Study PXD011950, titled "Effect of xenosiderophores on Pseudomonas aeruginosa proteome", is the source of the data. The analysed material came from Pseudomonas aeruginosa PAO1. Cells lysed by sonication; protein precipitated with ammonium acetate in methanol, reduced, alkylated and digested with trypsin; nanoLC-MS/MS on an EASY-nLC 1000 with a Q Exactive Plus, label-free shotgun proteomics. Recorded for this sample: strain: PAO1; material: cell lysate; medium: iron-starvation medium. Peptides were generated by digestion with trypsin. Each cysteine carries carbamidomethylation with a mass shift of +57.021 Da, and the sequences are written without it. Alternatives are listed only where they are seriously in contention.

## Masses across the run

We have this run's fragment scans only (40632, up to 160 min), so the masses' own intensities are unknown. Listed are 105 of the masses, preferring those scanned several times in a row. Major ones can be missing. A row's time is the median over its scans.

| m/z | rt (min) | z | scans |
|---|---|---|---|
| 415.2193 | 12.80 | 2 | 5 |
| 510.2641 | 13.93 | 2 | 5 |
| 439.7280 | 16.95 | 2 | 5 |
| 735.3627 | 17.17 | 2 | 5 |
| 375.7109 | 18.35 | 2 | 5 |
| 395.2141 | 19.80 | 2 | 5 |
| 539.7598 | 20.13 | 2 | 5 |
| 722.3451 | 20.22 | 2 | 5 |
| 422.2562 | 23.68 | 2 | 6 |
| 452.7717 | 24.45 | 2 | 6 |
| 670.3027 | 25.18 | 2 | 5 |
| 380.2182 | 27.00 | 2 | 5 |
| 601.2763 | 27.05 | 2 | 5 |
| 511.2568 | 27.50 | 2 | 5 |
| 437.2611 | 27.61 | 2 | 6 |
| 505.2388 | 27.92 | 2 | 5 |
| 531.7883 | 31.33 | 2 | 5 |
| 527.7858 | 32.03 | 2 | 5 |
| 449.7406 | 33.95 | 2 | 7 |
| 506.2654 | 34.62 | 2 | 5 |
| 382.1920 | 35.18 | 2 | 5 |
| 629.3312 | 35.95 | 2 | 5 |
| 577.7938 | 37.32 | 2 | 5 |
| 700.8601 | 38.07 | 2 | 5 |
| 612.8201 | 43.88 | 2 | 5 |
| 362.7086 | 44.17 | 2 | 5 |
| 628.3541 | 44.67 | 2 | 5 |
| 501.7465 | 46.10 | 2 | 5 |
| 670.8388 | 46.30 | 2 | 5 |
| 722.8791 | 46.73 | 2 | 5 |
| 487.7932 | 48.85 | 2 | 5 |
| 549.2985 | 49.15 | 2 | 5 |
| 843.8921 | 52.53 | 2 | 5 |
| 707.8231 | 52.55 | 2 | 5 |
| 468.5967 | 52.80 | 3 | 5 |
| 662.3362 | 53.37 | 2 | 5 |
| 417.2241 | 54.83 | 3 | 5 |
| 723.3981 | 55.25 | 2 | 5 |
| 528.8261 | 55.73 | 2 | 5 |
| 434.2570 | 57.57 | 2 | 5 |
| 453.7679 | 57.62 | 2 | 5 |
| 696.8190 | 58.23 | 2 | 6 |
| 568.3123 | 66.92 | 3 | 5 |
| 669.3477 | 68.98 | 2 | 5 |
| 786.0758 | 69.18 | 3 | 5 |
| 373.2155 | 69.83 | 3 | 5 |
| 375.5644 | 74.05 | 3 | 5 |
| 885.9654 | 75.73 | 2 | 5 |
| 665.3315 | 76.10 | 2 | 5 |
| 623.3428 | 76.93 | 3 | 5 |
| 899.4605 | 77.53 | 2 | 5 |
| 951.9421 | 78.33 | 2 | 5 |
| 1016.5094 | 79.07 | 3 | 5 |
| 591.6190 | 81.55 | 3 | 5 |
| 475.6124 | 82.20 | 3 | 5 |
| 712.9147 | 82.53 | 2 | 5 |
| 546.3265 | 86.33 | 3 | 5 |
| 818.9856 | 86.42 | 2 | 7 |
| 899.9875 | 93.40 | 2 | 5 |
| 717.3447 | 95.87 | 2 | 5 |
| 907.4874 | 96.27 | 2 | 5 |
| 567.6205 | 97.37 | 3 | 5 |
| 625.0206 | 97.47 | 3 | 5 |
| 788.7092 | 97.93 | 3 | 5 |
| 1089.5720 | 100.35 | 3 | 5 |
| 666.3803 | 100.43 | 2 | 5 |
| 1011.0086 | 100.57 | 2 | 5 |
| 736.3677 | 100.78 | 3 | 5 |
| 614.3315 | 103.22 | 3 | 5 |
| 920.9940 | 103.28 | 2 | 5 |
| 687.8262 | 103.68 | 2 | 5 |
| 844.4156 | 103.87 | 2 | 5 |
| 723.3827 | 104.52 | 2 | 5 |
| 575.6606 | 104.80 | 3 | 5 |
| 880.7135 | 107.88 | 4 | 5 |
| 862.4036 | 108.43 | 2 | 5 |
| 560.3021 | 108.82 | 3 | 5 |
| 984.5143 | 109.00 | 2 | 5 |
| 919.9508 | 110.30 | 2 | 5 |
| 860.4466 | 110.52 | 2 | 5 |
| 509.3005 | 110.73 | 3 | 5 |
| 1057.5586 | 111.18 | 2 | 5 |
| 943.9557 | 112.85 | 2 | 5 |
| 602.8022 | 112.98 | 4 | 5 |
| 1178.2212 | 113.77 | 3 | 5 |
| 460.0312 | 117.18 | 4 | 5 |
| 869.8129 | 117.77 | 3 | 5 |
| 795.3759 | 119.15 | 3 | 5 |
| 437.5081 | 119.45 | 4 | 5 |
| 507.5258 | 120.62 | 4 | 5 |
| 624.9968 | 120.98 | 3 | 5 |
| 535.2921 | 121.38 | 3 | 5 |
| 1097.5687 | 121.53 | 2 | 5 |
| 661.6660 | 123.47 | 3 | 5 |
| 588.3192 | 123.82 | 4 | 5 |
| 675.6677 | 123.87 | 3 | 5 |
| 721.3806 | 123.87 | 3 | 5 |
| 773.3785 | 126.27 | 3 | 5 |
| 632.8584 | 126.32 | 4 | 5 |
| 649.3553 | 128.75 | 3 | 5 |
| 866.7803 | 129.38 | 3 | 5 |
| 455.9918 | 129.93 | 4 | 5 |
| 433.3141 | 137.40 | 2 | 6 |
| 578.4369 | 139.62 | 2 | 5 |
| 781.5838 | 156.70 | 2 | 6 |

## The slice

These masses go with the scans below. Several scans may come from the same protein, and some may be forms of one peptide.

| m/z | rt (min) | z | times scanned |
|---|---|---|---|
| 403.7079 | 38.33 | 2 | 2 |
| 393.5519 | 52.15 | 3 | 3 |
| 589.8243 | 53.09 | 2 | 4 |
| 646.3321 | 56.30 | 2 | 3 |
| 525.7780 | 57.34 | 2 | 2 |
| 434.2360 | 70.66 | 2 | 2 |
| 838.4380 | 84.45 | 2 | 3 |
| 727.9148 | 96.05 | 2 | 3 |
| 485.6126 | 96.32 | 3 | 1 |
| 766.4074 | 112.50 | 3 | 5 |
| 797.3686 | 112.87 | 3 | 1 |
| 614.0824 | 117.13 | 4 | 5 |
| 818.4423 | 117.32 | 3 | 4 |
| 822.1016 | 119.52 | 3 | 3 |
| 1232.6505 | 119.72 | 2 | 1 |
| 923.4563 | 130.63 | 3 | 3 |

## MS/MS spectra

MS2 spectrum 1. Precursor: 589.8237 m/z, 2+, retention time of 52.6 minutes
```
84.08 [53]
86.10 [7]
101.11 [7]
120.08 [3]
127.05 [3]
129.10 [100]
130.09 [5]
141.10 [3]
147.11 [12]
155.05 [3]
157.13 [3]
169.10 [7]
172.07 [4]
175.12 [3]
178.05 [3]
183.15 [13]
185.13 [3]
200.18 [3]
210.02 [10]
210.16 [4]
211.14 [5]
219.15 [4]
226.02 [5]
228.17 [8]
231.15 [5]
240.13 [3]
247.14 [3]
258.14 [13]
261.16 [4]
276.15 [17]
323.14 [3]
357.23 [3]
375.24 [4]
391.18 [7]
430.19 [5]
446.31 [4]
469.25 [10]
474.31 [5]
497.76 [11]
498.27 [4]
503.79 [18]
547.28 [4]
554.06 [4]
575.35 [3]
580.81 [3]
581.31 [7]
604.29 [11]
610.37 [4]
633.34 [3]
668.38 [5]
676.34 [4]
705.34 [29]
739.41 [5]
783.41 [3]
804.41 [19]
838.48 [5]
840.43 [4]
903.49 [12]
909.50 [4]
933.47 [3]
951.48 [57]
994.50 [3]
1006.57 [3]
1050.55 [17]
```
Fragment matches: [(84.08, "imm(K-NH3)"), (101.11, "a1"), (120.08, "imm(F)"), (129.10, "y1-H2O"), (130.09, "y1-NH3"), (147.11, "y1"), (200.18, "a2"), (210.16, "b2-H2O"), (211.14, "b2-NH3"), (219.15, "internal VF-CO"), (228.17, "b2"), (247.14, "internal VF"), (258.14, "y2-H2O"), (276.15, "y2"), (357.23, "b3-H2O"), (375.24, "b3"), (391.18, "y3"), (446.31, "a4"), (474.31, "b4"), (547.28, "y5"), (575.35, "b5"), (580.81, "prec-H2O 2+"), (581.31, "prec-NH3 2+"), (604.29, "y6"), (705.34, "y7"), (804.41, "y8"), (903.49, "b9"), (933.47, "y9-H2O"), (951.48, "y9"), (1050.55, "y10")]
Matches: {"KVFVTGGVDEK": "99%"}
From: ATP-dependent Clp protease proteolytic subunit 2 (clpP2, Q9HYR9)

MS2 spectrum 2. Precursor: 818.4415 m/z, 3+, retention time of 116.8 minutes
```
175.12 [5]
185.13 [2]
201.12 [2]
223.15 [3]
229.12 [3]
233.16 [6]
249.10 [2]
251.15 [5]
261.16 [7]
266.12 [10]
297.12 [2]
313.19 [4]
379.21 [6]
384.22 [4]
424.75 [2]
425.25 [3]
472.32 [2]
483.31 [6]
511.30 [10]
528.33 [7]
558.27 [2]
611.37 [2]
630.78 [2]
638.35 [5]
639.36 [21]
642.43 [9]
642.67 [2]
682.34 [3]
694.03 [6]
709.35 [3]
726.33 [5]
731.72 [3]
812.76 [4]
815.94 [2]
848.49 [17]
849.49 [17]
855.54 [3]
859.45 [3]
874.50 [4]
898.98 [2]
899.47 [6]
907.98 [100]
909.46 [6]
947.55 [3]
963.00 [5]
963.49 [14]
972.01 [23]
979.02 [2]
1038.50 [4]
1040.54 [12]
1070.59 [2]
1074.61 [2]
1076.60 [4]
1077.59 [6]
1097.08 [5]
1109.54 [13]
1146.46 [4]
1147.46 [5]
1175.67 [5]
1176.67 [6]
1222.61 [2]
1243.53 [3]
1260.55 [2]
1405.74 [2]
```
Fragment matches: [(175.12, "y1"), (223.15, "internal LH-CO"), (233.16, "a2"), (251.15, "internal LH"), (261.16, "b2"), (266.12, "internal HQ"), (379.21, "internal LHQ"), (425.25, "y6 2+"), (483.31, "a4"), (511.30, "b4"), (611.37, "a5"), (638.35, "y11 2+"), (639.36, "b5"), (694.03, "y19 3+"), (731.72, "y20 3+"), (812.76, "prec-NH3 3+"), (815.94, "y15 2+"), (849.49, "y6"), (859.45, "b17 2+"), (898.98, "y17-H2O 2+"), (899.47, "y17-NH3 2+"), (907.98, "y17 2+"), (963.00, "y18-H2O 2+"), (963.49, "y18-NH3 2+"), (972.01, "y18 2+"), (1040.54, "y19 2+"), (1097.08, "y20 2+")]
Matches: {"FLLHQPSGGIQGPASNIEIYRR": "90%"}
From: ATP-dependent Clp protease proteolytic subunit 2 (clpP2, Q9HYR9)

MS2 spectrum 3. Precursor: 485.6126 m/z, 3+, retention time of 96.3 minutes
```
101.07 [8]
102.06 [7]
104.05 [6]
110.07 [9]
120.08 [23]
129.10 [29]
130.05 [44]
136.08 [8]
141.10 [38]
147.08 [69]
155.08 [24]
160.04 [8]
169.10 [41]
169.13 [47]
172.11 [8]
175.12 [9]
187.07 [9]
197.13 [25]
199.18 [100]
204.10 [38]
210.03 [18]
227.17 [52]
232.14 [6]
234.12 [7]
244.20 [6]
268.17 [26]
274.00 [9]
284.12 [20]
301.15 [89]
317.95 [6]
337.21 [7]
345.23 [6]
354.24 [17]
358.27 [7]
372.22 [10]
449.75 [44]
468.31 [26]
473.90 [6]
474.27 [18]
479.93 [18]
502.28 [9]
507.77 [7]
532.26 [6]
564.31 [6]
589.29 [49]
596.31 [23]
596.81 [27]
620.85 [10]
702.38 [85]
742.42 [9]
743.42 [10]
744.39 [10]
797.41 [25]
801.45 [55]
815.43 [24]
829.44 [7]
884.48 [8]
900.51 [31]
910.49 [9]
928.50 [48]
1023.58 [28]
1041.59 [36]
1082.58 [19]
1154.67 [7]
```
Fragment matches: [(101.07, "imm(Q)"), (102.06, "imm(E)"), (130.05, "y1-NH3"), (147.08, "y1"), (187.07, "y2-NH3"), (199.18, "a2"), (204.10, "y2"), (227.17, "b2"), (268.17, "internal LPG"), (284.12, "y3-NH3"), (301.15, "y3"), (479.93, "prec-NH3 3+"), (1023.58, "b9-H2O"), (1041.59, "b9"), (1154.67, "b10")]
Matches: {"IIVSEREITLPGQ": "90%"}
From: ATP-dependent Clp protease proteolytic subunit 2 (clpP2, Q9HYR9)

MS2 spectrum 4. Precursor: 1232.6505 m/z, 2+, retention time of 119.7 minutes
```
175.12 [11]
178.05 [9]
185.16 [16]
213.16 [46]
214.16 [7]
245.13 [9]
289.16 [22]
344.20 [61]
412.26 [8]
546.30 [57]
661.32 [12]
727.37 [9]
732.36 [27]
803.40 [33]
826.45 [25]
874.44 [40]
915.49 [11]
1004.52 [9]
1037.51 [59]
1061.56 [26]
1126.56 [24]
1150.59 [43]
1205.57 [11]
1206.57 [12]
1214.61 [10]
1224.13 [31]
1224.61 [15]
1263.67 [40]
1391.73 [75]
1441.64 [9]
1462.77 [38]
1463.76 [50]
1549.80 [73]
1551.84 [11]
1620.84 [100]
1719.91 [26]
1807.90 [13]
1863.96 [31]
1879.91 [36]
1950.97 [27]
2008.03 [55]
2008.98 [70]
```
Fragment matches: [(175.12, "y1"), (185.16, "a2"), (213.16, "b2"), (289.16, "y2"), (344.20, "b3"), (546.30, "y4"), (661.32, "y5"), (727.37, "b8-H2O"), (732.36, "y6"), (803.40, "y7"), (826.45, "b9-H2O"), (874.44, "y8"), (915.49, "b10"), (1004.52, "y21 2+"), (1037.51, "y9"), (1126.56, "y23 2+"), (1150.59, "y10"), (1224.13, "prec-NH3 2+"), (1263.67, "y11"), (1391.73, "y13"), (1462.77, "y14"), (1549.80, "y15"), (1620.84, "y16"), (1719.91, "y17"), (1863.96, "y19"), (1950.97, "y20"), (2008.03, "y21")]
Matches: {"VIMIGSGSVASAGALIYAAADKENR": "99%"}
From: ATP-dependent Clp protease proteolytic subunit 2 (clpP2, Q9HYR9)

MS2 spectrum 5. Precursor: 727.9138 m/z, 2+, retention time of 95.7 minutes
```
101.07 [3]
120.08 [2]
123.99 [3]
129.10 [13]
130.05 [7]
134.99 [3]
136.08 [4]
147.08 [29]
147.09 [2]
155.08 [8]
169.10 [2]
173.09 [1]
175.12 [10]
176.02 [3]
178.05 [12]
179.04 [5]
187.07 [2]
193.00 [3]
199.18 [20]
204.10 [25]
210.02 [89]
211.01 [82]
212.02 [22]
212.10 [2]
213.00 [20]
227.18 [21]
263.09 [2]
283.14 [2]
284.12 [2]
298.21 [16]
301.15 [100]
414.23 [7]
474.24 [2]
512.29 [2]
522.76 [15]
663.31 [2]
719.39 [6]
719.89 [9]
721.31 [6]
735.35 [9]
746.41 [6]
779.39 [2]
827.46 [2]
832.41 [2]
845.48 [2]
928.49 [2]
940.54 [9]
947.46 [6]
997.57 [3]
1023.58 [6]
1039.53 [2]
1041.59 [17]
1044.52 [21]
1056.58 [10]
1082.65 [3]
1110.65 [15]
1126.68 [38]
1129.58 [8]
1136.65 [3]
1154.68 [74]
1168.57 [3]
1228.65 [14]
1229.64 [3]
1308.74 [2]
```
The same neutral mass as scan 3, in a different charge state. The peaks in common include that scan's b2, b9, b10, y1, y2 and y3.
Fragment matches: [(101.07, "imm(Q)"), (130.05, "y1-NH3"), (147.08, "y1"), (155.08, "internal PG"), (187.07, "y2-NH3"), (199.18, "a2"), (204.10, "y2"), (227.18, "b2"), (283.14, "y3-H2O"), (284.12, "y3-NH3"), (301.15, "y3"), (414.23, "y4"), (512.29, "b9-H2O 2+"), (827.46, "b7"), (940.54, "b8"), (1023.58, "b9-H2O"), (1041.59, "b9"), (1126.68, "a10"), (1129.58, "y10"), (1154.68, "b10"), (1228.65, "y11"), (1308.74, "b12")]
Matches: {"IIVSEREITLPGQ": "99%"}
From: ATP-dependent Clp protease proteolytic subunit 2 (clpP2, Q9HYR9)

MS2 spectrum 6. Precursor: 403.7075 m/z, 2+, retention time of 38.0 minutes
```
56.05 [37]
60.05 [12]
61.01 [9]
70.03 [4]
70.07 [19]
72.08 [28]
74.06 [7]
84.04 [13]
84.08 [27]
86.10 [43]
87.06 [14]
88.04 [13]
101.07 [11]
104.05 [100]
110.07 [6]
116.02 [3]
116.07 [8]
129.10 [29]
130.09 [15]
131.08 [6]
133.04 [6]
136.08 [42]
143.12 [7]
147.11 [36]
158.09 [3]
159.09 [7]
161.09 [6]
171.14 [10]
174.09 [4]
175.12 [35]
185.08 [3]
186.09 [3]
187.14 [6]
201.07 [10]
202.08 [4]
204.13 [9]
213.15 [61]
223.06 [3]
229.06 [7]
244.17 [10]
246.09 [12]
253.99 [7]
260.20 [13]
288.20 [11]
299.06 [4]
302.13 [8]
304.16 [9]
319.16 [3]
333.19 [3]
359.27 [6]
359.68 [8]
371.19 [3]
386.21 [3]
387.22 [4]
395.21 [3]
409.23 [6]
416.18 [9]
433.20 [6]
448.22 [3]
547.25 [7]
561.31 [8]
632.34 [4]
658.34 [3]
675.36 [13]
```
Fragment matches: [(60.05, "imm(S)"), (72.08, "imm(V)"), (84.08, "imm(K-NH3)"), (86.10, "imm(L/I)"), (87.06, "imm(N)"), (88.04, "imm(D)"), (104.05, "imm(M)"), (129.10, "y1-H2O"), (130.09, "y1-NH3"), (147.11, "y1"), (229.06, "b2-NH3"), (246.09, "b2"), (260.20, "y2"), (302.13, "internal SDV"), (359.27, "y3"), (416.18, "internal NSDV"), (658.34, "y6-NH3"), (675.36, "y6")]
Matches: {"MNSDVIK": "95%"}
From: UPF0337 protein PA4738 (PA4738, Q9HV61)

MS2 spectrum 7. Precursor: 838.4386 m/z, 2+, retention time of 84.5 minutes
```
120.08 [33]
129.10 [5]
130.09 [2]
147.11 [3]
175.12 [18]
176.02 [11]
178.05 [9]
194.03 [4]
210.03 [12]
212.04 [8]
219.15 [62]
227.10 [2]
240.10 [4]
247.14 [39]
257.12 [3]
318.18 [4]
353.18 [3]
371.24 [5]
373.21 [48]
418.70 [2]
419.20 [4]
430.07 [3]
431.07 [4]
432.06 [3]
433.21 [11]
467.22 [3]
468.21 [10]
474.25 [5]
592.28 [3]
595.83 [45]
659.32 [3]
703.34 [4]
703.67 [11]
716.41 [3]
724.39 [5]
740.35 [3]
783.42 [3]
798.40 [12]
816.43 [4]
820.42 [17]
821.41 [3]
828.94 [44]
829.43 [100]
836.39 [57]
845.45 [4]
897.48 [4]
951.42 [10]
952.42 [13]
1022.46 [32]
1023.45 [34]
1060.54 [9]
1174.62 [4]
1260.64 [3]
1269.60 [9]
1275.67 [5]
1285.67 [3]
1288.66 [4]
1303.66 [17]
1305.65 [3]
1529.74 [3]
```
Fragment matches: [(120.08, "imm(F)"), (129.10, "y1-H2O"), (130.09, "y1-NH3"), (147.11, "y1"), (373.21, "y3"), (474.25, "y4"), (659.32, "y6"), (716.41, "b6"), (724.39, "y13 2+"), (829.43, "prec-H2O 2+"), (845.45, "b7"), (1275.67, "a12"), (1285.67, "b12-H2O"), (1303.66, "b12"), (1529.74, "b14")]
Matches: {"LDRIFAEATGQTPEK": "99%"}
From: ATP-dependent Clp protease proteolytic subunit 2 (clpP2, Q9HYR9)

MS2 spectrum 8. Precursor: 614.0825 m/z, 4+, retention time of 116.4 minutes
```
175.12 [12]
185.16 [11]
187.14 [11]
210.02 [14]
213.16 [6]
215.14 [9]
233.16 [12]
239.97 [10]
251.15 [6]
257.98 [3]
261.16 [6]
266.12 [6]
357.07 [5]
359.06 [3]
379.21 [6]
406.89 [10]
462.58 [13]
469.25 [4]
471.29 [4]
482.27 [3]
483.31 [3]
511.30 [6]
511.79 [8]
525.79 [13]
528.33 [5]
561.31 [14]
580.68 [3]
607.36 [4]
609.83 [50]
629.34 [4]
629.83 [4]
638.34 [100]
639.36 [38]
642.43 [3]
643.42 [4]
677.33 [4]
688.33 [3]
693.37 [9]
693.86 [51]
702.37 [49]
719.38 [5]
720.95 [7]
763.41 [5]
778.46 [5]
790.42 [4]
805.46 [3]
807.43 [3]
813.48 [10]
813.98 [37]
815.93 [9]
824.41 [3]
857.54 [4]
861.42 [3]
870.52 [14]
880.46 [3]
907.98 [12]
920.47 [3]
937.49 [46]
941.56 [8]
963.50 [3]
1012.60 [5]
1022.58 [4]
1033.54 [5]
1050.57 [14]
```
The same neutral mass as scan 2, in a different charge state and at about the same time. Shared peaks include scan 2's b2, b4, b5, y1, y11 2+, y15 2+ and y17 2+.
Fragment matches: [(175.12, "y1"), (233.16, "a2"), (251.15, "internal LH"), (261.16, "b2"), (266.12, "internal HQ"), (379.21, "internal LHQ"), (406.89, "y10 3+"), (469.25, "b9 2+"), (482.27, "y7 2+"), (483.31, "a4"), (511.30, "b4"), (525.79, "b10 2+"), (561.31, "y9 2+"), (607.36, "y4"), (609.83, "y10 2+"), (629.34, "y11-H2O 2+"), (629.83, "y11-NH3 2+"), (638.34, "y11 2+"), (639.36, "b5"), (693.37, "b14-H2O 2+"), (693.86, "b14-NH3 2+"), (702.37, "b14 2+"), (719.38, "b6-NH3"), (815.93, "y15 2+"), (880.46, "b8"), (907.98, "y17 2+"), (920.47, "b9-NH3"), (937.49, "b9"), (963.50, "y18-NH3 2+"), (1022.58, "a10"), (1033.54, "b10-NH3"), (1050.57, "b10")]
Matches: {"FLLHQPSGGIQGPASNIEIYRR": "99%"}
From: ATP-dependent Clp protease proteolytic subunit 2 (clpP2, Q9HYR9)

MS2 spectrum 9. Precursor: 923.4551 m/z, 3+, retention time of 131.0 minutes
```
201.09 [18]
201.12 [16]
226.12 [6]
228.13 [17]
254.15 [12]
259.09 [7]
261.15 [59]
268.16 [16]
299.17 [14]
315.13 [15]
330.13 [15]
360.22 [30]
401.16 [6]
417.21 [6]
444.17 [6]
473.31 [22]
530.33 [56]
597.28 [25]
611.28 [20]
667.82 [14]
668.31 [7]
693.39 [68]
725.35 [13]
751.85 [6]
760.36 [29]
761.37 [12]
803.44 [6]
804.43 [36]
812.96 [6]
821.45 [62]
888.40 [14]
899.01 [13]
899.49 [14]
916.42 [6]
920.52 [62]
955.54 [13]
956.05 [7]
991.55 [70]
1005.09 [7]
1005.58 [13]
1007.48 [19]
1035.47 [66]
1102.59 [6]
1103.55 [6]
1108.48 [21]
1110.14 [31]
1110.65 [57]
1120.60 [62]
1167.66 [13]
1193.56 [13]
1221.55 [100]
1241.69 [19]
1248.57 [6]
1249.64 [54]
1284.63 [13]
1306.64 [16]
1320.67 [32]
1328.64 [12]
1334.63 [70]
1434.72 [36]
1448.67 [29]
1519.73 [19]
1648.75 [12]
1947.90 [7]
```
Fragment matches: [(201.09, "internal AE"), (201.12, "b2"), (228.13, "internal LN"), (254.15, "b3-H2O"), (259.09, "internal EE"), (261.15, "y2"), (299.17, "internal LNA"), (315.13, "internal NAE"), (330.13, "internal AEE"), (360.22, "y3"), (401.16, "internal AEEA"), (444.17, "internal NAEE"), (473.31, "y4"), (530.33, "y5"), (611.28, "b10 2+"), (667.82, "b11 2+"), (693.39, "y6"), (751.85, "b13-NH3 2+"), (760.36, "b13 2+"), (804.43, "y7-NH3"), (821.45, "y7"), (888.40, "b8"), (920.52, "y8"), (991.55, "y9"), (1007.48, "a9"), (1035.47, "b9"), (1102.59, "y10-H2O"), (1120.60, "y10"), (1193.56, "a10"), (1221.55, "b10"), (1249.64, "y11"), (1284.63, "y22 2+"), (1306.64, "a11"), (1320.67, "y12"), (1334.63, "b11"), (1434.72, "y13"), (1448.67, "b12"), (1519.73, "b13"), (1648.75, "b14"), (1947.90, "b17")]
Matches: {"ISADTERDFWLNAEEAVQYGLVNK": "99%"}
From: ATP-dependent Clp protease proteolytic subunit 2 (clpP2, Q9HYR9)

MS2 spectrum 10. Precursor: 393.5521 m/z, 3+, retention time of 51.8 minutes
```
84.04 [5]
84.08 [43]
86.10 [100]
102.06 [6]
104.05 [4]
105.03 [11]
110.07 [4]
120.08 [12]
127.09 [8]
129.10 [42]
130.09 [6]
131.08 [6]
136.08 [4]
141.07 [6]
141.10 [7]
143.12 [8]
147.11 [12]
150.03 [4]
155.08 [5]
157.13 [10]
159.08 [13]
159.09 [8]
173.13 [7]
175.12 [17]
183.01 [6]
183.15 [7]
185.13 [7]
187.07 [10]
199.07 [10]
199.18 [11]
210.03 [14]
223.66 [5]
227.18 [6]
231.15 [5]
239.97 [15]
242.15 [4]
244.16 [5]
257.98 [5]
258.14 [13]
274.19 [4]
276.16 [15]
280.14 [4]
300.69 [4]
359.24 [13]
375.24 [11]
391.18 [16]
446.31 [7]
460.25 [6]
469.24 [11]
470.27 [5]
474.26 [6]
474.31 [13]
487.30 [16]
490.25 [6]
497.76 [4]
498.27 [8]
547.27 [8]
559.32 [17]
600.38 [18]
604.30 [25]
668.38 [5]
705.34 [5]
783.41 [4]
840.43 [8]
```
Same neutral mass as scan 1, in a different charge state. Recurring here: scan 1's b3, b4, y1, y2, y3, y5, y6 and y7.
Fragment matches: [(84.04, "imm(E-H2O)"), (84.08, "imm(K-NH3)"), (102.06, "imm(E)"), (120.08, "imm(F)"), (129.10, "y1-H2O"), (130.09, "y1-NH3"), (147.11, "y1"), (258.14, "y2-H2O"), (276.16, "y2"), (375.24, "b3"), (391.18, "y3"), (446.31, "a4"), (474.31, "b4"), (490.25, "y4"), (547.27, "y5"), (604.30, "y6"), (705.34, "y7")]
Matches: {"KVFVTGGVDEK": "99%"}
From: ATP-dependent Clp protease proteolytic subunit 2 (clpP2, Q9HYR9)

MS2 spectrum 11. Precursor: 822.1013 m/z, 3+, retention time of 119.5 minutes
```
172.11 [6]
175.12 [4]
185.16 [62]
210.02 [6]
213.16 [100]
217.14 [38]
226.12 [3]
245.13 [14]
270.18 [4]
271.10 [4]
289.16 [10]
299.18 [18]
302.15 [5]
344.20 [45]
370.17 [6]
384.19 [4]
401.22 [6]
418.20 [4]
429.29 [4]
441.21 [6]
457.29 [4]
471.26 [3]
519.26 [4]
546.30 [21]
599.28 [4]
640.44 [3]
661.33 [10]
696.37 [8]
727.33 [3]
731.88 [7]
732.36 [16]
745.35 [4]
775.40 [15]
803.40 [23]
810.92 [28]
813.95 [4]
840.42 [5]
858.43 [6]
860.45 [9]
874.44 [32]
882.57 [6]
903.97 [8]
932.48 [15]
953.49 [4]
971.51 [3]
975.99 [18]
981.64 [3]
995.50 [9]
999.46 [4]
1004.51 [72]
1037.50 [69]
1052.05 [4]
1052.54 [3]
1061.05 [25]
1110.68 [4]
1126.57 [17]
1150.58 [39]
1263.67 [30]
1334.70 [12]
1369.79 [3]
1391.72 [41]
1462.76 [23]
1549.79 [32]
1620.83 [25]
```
The same neutral mass as scan 4, at another charge and at about the same time. Recurring here: that scan's y10, y11, y13, y14, y15, y16, y21 2+ and y23 2+.
Fragment matches: [(175.12, "y1"), (185.16, "a2"), (213.16, "b2"), (217.14, "internal IM-CO"), (245.13, "internal IM"), (289.16, "y2"), (302.15, "internal MIG"), (344.20, "b3"), (418.20, "y3"), (429.29, "a4"), (457.29, "b4"), (519.26, "y9 2+"), (546.30, "y4"), (661.33, "y5"), (696.37, "y13 2+"), (731.88, "y14 2+"), (732.36, "y6"), (775.40, "y15 2+"), (803.40, "y7"), (810.92, "y16 2+"), (860.45, "y17 2+"), (874.44, "y8"), (903.97, "y18 2+"), (932.48, "y19 2+"), (975.99, "y20 2+"), (995.50, "y21-H2O 2+"), (1004.51, "y21 2+"), (1037.50, "y9"), (1052.05, "y22-H2O 2+"), (1052.54, "y22-NH3 2+"), (1061.05, "y22 2+"), (1126.57, "y23 2+"), (1150.58, "y10"), (1263.67, "y11"), (1334.70, "y12"), (1391.72, "y13"), (1462.76, "y14"), (1549.79, "y15"), (1620.83, "y16")]
Matches: {"VIMIGSGSVASAGALIYAAADKENR": "99%"}
From: ATP-dependent Clp protease proteolytic subunit 2 (clpP2, Q9HYR9)

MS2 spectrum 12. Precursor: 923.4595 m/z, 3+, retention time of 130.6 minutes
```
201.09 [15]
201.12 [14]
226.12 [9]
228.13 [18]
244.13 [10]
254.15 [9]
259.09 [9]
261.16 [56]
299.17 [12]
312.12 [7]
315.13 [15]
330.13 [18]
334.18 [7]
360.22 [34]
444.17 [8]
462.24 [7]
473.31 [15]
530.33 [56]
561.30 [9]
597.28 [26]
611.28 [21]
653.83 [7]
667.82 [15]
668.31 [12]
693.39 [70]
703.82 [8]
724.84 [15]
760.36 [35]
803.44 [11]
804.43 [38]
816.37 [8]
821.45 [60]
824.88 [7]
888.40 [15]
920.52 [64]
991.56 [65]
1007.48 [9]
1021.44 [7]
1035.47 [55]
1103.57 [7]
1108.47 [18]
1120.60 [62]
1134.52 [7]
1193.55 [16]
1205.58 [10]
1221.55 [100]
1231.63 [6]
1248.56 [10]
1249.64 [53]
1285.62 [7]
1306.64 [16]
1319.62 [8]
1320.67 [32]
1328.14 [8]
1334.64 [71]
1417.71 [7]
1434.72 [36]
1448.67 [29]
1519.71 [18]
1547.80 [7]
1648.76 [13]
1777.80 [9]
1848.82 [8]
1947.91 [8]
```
Same precursor as scan 9 and at about the same time. Shared peaks include that scan's y6, y7, y8, y9, y10, y11, y12 and y13.
Fragment matches: [(201.09, "internal AE"), (201.12, "b2"), (228.13, "internal LN"), (244.13, "y2-NH3"), (254.15, "b3-H2O"), (259.09, "internal EE"), (261.16, "y2"), (299.17, "internal LNA"), (312.12, "internal AEE-H2O"), (315.13, "internal NAE"), (330.13, "internal AEE"), (360.22, "y3"), (444.17, "internal NAEE"), (462.24, "internal AVQY"), (473.31, "y4"), (530.33, "y5"), (611.28, "b10 2+"), (667.82, "b11 2+"), (693.39, "y6"), (724.84, "b12 2+"), (760.36, "b13 2+"), (804.43, "y7-NH3"), (816.37, "b14-NH3 2+"), (821.45, "y7"), (824.88, "b14 2+"), (888.40, "b8"), (920.52, "y8"), (991.56, "y9"), (1007.48, "a9"), (1035.47, "b9"), (1103.57, "y10-NH3"), (1120.60, "y10"), (1193.55, "a10"), (1221.55, "b10"), (1231.63, "y11-H2O"), (1249.64, "y11"), (1306.64, "a11"), (1319.62, "y23-NH3 2+"), (1320.67, "y12"), (1328.14, "y23 2+"), (1334.64, "b11"), (1434.72, "y13"), (1448.67, "b12"), (1519.71, "b13"), (1547.80, "y14"), (1648.76, "b14"), (1777.80, "b15"), (1947.91, "b17")]
Matches: {"ISADTERDFWLNAEEAVQYGLVNK": "99%"}
From: ATP-dependent Clp protease proteolytic subunit 2 (clpP2, Q9HYR9)

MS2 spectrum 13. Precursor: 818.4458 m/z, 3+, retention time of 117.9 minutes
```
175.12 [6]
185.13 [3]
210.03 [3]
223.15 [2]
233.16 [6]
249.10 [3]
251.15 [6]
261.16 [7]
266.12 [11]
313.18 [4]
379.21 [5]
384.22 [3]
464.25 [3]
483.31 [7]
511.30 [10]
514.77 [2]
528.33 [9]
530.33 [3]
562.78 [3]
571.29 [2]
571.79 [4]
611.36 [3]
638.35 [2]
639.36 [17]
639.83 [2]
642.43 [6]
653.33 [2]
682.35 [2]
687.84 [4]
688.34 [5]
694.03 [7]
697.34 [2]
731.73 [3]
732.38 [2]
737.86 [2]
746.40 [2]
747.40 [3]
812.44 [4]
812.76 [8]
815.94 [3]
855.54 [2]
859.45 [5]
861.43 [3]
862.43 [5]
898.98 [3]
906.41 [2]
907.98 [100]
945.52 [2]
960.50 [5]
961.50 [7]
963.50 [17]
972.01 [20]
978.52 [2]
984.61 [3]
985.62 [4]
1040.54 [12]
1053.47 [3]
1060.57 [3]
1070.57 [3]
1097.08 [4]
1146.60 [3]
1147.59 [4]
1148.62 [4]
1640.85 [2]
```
Same precursor as scan 2. Recurring here: scan 2's y1, y11 2+, y15 2+, y17 2+, y18 2+, y19 2+, y19 3+ and y20 2+.
Fragment matches: [(175.12, "y1"), (223.15, "internal LH-CO"), (233.16, "a2"), (251.15, "internal LH"), (261.16, "b2"), (266.12, "internal HQ"), (379.21, "internal LHQ"), (483.31, "a4"), (511.30, "b4"), (611.36, "a5"), (638.35, "y11 2+"), (639.36, "b5"), (694.03, "y19 3+"), (812.44, "prec-H2O 3+"), (812.76, "prec-NH3 3+"), (815.94, "y15 2+"), (859.45, "b17 2+"), (898.98, "y17-H2O 2+"), (907.98, "y17 2+"), (945.52, "y7-H2O"), (963.50, "y18-NH3 2+"), (972.01, "y18 2+"), (1040.54, "y19 2+"), (1097.08, "y20 2+")]
Matches: {"FLLHQPSGGIQGPASNIEIYRR": "90%"}
From: ATP-dependent Clp protease proteolytic subunit 2 (clpP2, Q9HYR9)
Likely also present: LLREYHNTNYSVVDTDLIER, charge 3, m/z 817.41; its peaks: y4 530.33, y6 746.40, y7 861.43, y8 960.50, y10 1146.60

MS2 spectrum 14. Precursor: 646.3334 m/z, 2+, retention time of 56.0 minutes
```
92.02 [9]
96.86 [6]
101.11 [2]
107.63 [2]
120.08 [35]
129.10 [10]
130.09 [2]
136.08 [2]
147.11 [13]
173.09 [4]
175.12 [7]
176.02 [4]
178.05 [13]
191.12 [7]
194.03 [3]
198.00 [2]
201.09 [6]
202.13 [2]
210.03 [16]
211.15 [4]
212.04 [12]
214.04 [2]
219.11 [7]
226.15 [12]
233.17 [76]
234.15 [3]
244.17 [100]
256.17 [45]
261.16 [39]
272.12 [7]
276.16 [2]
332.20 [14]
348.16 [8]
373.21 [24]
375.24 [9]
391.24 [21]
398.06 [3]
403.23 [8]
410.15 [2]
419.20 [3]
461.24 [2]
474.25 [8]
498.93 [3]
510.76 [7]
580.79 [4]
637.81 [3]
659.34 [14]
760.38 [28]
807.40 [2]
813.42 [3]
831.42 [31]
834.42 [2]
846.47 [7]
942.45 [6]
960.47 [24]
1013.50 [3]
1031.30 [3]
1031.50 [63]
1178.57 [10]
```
Compared with scan 7, this peptide measures about 384.21 Da lighter. The peaks in common include that scan's y1, y3, y4 and y6. Shifted by that mass: that scan's b6 to 332.20 (b3 here), b7 to 461.24 (b4 here).
Fragment matches: [(101.11, "imm(K)"), (120.08, "imm(F)"), (129.10, "y1-H2O"), (130.09, "y1-NH3"), (147.11, "y1"), (173.09, "internal AT"), (191.12, "internal FA-CO"), (201.09, "internal AE"), (219.11, "internal FA"), (233.17, "a2"), (261.16, "b2"), (272.12, "internal AEA"), (276.16, "y2"), (332.20, "b3"), (348.16, "internal FAE"), (373.21, "y3"), (419.20, "internal FAEA"), (461.24, "b4"), (474.25, "y4"), (580.79, "y11-H2O 2+"), (637.81, "prec-NH3 2+"), (659.34, "y6"), (760.38, "y7"), (813.42, "y8-H2O"), (831.42, "y8"), (942.45, "y9-H2O"), (960.47, "y9"), (1013.50, "y10-H2O"), (1031.50, "y10"), (1178.57, "y11")]
Matches: {"IFAEATGQTPEK": "99%"}
From: ATP-dependent Clp protease proteolytic subunit 2 (clpP2, Q9HYR9)

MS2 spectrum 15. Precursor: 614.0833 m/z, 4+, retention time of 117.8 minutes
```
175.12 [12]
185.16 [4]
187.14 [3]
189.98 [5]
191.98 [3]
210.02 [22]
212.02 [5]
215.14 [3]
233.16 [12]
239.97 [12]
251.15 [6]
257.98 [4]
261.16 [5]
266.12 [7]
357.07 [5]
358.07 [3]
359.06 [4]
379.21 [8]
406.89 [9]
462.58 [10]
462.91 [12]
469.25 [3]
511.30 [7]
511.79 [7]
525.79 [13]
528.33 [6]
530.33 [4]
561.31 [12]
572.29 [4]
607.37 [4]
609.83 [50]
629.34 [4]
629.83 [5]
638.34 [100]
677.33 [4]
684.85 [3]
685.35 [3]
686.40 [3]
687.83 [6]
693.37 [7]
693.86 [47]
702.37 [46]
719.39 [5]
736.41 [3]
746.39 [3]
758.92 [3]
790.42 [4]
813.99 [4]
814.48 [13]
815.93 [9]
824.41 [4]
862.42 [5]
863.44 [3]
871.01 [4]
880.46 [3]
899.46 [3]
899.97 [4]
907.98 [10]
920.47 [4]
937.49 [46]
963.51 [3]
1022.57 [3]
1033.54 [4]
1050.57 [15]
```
Same neutral mass as scan 2, in a different charge state. The peaks in common include that scan's b2, b4, y1, y11 2+, y15 2+ and y17 2+.
Fragment matches: [(175.12, "y1"), (233.16, "a2"), (251.15, "internal LH"), (261.16, "b2"), (266.12, "internal HQ"), (379.21, "internal LHQ"), (406.89, "y10 3+"), (469.25, "b9 2+"), (511.30, "b4"), (525.79, "b10 2+"), (561.31, "y9 2+"), (607.37, "y4"), (609.83, "y10 2+"), (629.34, "y11-H2O 2+"), (629.83, "y11-NH3 2+"), (638.34, "y11 2+"), (693.37, "b14-H2O 2+"), (693.86, "b14-NH3 2+"), (702.37, "b14 2+"), (719.39, "b6-NH3"), (736.41, "b6"), (758.92, "y13 2+"), (815.93, "y15 2+"), (863.44, "b8-NH3"), (880.46, "b8"), (899.46, "y17-NH3 2+"), (899.97, "y17-NH3 2+ M+1"), (907.98, "y17 2+"), (920.47, "b9-NH3"), (937.49, "b9"), (1022.57, "a10"), (1033.54, "b10-NH3"), (1050.57, "b10")]
Matches: {"FLLHQPSGGIQGPASNIEIYRR": "99%"}
From: ATP-dependent Clp protease proteolytic subunit 2 (clpP2, Q9HYR9)

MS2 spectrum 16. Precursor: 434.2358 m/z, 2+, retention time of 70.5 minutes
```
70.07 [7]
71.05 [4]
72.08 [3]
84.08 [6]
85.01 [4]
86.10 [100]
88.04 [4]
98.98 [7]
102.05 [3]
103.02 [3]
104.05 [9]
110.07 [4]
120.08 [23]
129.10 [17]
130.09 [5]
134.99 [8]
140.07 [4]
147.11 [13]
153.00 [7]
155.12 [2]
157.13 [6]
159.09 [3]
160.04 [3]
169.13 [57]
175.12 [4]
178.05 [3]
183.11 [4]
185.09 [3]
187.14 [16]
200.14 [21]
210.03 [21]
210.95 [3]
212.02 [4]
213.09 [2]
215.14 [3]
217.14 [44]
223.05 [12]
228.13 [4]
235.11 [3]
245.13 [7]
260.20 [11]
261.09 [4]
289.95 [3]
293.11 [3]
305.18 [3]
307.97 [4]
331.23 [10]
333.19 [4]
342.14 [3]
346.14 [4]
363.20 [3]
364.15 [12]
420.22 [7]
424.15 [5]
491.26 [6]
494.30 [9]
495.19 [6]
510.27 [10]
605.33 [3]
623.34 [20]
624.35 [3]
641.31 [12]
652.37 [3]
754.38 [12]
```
Fragment matches: [(84.08, "imm(K-NH3)"), (86.10, "imm(L/I)"), (102.05, "imm(E)"), (104.05, "imm(M)"), (129.10, "y1-H2O"), (130.09, "y1-NH3"), (147.11, "y1"), (217.14, "a2"), (245.13, "b2"), (260.20, "y2"), (331.23, "y3"), (346.14, "internal EYA-H2O"), (364.15, "internal EYA"), (424.15, "internal MEY"), (494.30, "y4"), (495.19, "internal MEYA"), (605.33, "y5-H2O"), (623.34, "y5"), (754.38, "y6")]
Matches: {"LMEYALK": "99%"}
From: ATP-dependent Clp protease proteolytic subunit 2 (clpP2, Q9HYR9)

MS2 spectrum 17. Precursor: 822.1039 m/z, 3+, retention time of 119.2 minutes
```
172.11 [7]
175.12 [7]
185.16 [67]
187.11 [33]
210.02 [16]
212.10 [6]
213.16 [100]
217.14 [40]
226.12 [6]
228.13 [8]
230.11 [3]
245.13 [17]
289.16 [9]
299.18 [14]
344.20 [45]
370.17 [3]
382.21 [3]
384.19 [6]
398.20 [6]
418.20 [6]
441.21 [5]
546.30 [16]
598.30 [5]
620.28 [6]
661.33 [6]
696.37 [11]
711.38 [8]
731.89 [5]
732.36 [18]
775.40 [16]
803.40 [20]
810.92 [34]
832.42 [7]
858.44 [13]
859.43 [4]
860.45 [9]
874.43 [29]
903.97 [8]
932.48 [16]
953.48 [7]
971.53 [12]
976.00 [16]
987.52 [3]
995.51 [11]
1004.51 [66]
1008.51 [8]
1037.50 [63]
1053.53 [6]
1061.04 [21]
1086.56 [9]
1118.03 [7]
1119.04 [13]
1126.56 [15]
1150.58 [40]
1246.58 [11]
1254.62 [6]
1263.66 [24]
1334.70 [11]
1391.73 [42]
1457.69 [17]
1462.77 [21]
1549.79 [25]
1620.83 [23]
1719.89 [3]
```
The same neutral mass as scan 4, in a different charge state. Shared peaks include that scan's y11, y13, y14, y15, y16, y17, y21 2+ and y23 2+.
Fragment matches: [(175.12, "y1"), (185.16, "a2"), (187.11, "internal SV"), (212.10, "internal ASA-H2O"), (213.16, "b2"), (217.14, "internal IM-CO"), (230.11, "internal ASA"), (245.13, "internal IM"), (289.16, "y2"), (344.20, "b3"), (418.20, "y3"), (546.30, "y4"), (661.33, "y5"), (696.37, "y13 2+"), (731.89, "y14 2+"), (732.36, "y6"), (775.40, "y15 2+"), (803.40, "y7"), (810.92, "y16 2+"), (860.45, "y17 2+"), (874.43, "y8"), (903.97, "y18 2+"), (932.48, "y19 2+"), (976.00, "y20 2+"), (995.51, "y21-H2O 2+"), (1004.51, "y21 2+"), (1037.50, "y9"), (1061.04, "y22 2+"), (1126.56, "y23 2+"), (1150.58, "y10"), (1263.66, "y11"), (1334.70, "y12"), (1391.73, "y13"), (1462.77, "y14"), (1549.79, "y15"), (1620.83, "y16"), (1719.89, "y17")]
Matches: {"VIMIGSGSVASAGALIYAAADKENR": "99%"}
From: ATP-dependent Clp protease proteolytic subunit 2 (clpP2, Q9HYR9)

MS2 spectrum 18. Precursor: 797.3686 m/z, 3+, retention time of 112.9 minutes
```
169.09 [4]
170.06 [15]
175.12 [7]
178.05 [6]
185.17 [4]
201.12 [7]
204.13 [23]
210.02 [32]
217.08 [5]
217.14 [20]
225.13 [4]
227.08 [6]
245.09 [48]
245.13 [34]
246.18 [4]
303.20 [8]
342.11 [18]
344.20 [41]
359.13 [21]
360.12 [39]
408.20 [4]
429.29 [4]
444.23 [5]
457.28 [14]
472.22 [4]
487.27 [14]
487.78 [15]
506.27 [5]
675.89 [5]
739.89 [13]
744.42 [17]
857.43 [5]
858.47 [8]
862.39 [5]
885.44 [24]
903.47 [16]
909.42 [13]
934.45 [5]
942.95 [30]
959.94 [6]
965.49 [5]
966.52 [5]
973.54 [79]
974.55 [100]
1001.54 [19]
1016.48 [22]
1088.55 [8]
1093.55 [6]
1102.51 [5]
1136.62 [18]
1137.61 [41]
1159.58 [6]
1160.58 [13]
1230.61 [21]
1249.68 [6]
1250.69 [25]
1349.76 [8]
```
Fragment matches: [(204.13, "y2"), (303.20, "y3"), (359.13, "b3"), (472.22, "b4"), (909.42, "y17 2+"), (959.94, "y18 2+"), (1016.48, "y19 2+"), (1088.55, "y10"), (1102.51, "y21 2+"), (1159.58, "y11"), (1230.61, "y12")]
Matches: {"WGDLTDDDLQ(+0.98)AADGHAEYLVGK": "80%"}
From: UPF0337 protein PA4738 (PA4738, Q9HV61), if the peptide is right

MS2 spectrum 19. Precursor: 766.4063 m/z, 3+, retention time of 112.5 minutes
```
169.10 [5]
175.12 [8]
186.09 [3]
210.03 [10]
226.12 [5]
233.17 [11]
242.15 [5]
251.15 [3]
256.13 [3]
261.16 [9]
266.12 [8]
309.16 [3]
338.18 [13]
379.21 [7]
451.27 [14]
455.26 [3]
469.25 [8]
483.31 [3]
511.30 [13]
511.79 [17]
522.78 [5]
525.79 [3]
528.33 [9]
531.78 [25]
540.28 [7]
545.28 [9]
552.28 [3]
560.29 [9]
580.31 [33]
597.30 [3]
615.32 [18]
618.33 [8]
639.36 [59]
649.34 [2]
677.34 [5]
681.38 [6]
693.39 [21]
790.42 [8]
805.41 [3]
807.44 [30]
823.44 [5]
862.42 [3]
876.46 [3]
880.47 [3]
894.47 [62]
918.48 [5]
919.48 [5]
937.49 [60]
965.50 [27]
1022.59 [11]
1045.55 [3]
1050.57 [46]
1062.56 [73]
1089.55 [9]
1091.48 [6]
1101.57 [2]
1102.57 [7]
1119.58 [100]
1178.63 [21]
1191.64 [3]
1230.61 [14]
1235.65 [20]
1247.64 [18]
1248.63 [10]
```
Compared with scan 8, the neutral mass is about 156.10 Da lighter. The peaks in common include scan 8's b4, b5, b8, b9, b9 2+, b10, b10 2+ and y1. Shifted by that mass, divided by the ion's charge: that scan's y4 to 451.27 (y3 here), y10 2+ to 531.78 (y9 2+ here), y11 2+ to 560.29 (y10 2+ here).
Fragment matches: [(169.10, "internal PA"), (175.12, "y1"), (186.09, "internal QG"), (226.12, "internal QP"), (233.17, "a2"), (242.15, "internal IQ"), (251.15, "internal LH"), (256.13, "internal PAS"), (261.16, "b2"), (338.18, "y2"), (379.21, "internal LHQ"), (451.27, "y3"), (469.25, "b9 2+"), (483.31, "a4"), (511.30, "b4"), (522.78, "y9-H2O 2+"), (525.79, "b10 2+"), (531.78, "y9 2+"), (540.28, "internal PSGGIQ"), (560.29, "y10 2+"), (580.31, "y4"), (615.32, "y11-H2O 2+"), (618.33, "b12 2+"), (639.36, "b5"), (693.39, "y5"), (790.42, "y6-NH3"), (807.44, "y6"), (823.44, "b7"), (876.46, "y7-H2O"), (880.47, "b8"), (894.47, "y7"), (919.48, "b9-H2O"), (937.49, "b9"), (965.50, "y8"), (1050.57, "b10"), (1062.56, "y9"), (1101.57, "y10-H2O"), (1119.58, "y10"), (1178.63, "b11"), (1230.61, "y11-NH3"), (1235.65, "b12"), (1247.64, "y11")]
Matches: {"FLLHQPSGGIQGPASNIEIYR": "99%"}
From: ATP-dependent Clp protease proteolytic subunit 2 (clpP2, Q9HYR9)

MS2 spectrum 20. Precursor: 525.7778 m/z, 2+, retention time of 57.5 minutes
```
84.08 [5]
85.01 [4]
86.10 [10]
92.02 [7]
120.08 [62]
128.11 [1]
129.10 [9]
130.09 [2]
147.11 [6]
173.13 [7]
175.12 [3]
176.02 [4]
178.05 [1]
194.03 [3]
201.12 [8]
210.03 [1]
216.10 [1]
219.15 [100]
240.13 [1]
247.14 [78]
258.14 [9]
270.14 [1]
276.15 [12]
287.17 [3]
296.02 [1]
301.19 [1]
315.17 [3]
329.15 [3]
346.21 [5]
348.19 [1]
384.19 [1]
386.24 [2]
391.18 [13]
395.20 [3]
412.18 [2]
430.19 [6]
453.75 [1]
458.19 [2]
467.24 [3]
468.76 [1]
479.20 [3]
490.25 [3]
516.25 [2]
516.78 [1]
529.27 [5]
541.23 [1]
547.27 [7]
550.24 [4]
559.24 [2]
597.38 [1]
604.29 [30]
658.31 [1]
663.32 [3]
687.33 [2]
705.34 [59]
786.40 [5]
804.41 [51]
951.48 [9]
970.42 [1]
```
Relative to scan 1, the neutral mass is about 128.09 Da lighter. Shared peaks include scan 1's y1, y2, y3, y5, y6, y7, y8 and y9. Shifted by that mass: scan 1's b3 to 247.14 (b2 here), b4 to 346.21 (b3 here).
Fragment matches: [(84.08, "imm(K-NH3)"), (120.08, "imm(F)"), (129.10, "y1-H2O"), (130.09, "y1-NH3"), (147.11, "y1"), (173.13, "internal VT-CO"), (201.12, "internal VT"), (216.10, "internal TGG"), (219.15, "a2"), (247.14, "b2"), (258.14, "y2-H2O"), (276.15, "y2"), (315.17, "internal VTGG"), (329.15, "internal GGVD"), (346.21, "b3"), (348.19, "internal FVT"), (391.18, "y3"), (467.24, "y9-H2O 2+"), (490.25, "y4"), (529.27, "y5-H2O"), (547.27, "y5"), (604.29, "y6"), (687.33, "y7-H2O"), (705.34, "y7"), (786.40, "y8-H2O"), (804.41, "y8"), (951.48, "y9")]
Matches: {"VFVTGGVDEK": "99%"}
From: ATP-dependent Clp protease proteolytic subunit 2 (clpP2, Q9HYR9)

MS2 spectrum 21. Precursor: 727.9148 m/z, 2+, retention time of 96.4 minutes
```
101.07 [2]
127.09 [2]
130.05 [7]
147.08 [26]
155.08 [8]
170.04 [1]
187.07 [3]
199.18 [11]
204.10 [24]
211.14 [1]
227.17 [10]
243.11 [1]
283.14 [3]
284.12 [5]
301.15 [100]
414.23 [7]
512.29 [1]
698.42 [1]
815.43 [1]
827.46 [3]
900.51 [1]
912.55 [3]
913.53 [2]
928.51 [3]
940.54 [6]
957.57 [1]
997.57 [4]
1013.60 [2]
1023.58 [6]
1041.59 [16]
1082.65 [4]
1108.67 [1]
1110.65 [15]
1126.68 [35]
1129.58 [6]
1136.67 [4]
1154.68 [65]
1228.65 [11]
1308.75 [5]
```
The same neutral mass as scan 3, in a different charge state and at about the same time. Recurring here: that scan's b2, b9, b10, y1, y2 and y3.
Fragment matches: [(101.07, "imm(Q)"), (127.09, "internal PG-CO"), (130.05, "y1-NH3"), (147.08, "y1"), (155.08, "internal PG"), (187.07, "y2-NH3"), (199.18, "a2"), (204.10, "y2"), (211.14, "internal LP"), (227.17, "b2"), (283.14, "y3-H2O"), (284.12, "y3-NH3"), (301.15, "y3"), (414.23, "y4"), (512.29, "b9-H2O 2+"), (698.42, "b6"), (827.46, "b7"), (912.55, "a8"), (940.54, "b8"), (1013.60, "a9"), (1023.58, "b9-H2O"), (1041.59, "b9"), (1126.68, "a10"), (1129.58, "y10"), (1136.67, "b10-H2O"), (1154.68, "b10"), (1228.65, "y11"), (1308.75, "b12")]
Matches: {"IIVSEREITLPGQ": "99%"}
From: ATP-dependent Clp protease proteolytic subunit 2 (clpP2, Q9HYR9)

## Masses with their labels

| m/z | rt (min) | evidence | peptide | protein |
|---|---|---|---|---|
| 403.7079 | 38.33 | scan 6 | MNSDVIK | PA4738 |
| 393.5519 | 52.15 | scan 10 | KVFVTGGVDEK | clpP2 |
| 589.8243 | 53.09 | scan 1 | KVFVTGGVDEK | clpP2 |
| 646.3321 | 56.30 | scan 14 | IFAEATGQTPEK | clpP2 |
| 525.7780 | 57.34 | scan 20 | VFVTGGVDEK | clpP2 |
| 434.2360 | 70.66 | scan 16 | LMEYALK | clpP2 |
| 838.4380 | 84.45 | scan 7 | LDRIFAEATGQTPEK | clpP2 |
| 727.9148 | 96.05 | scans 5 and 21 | IIVSEREITLPGQ | clpP2 |
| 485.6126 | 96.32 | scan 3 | IIVSEREITLPGQ | clpP2 |
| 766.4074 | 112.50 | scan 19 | FLLHQPSGGIQGPASNIEIYR | clpP2 |
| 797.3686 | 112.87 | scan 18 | WGDLTDDDLQ(+0.98)AADGHAEYLVGK (uncertain) | PA4738, if the peptide is right |
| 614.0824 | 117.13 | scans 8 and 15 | FLLHQPSGGIQGPASNIEIYRR | clpP2 |
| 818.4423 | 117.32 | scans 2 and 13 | FLLHQPSGGIQGPASNIEIYRR | clpP2 |
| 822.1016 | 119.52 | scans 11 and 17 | VIMIGSGSVASAGALIYAAADKENR | clpP2 |
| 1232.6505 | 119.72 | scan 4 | VIMIGSGSVASAGALIYAAADKENR | clpP2 |
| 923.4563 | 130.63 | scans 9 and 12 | ISADTERDFWLNAEEAVQYGLVNK | clpP2 |

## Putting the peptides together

- Scans 1, 2, 3, 4, 5, 7, 8, 9, 10, 11, 12, 13, 14, 15, 16, 17, 19, 20 and 21: 10 peptides of ATP-dependent Clp protease proteolytic subunit 2 (clpP2, Q9HYR9). These scans cover residues 21-27, 30-40, 88-112, 120-141 and 150-201 of its 201 residues.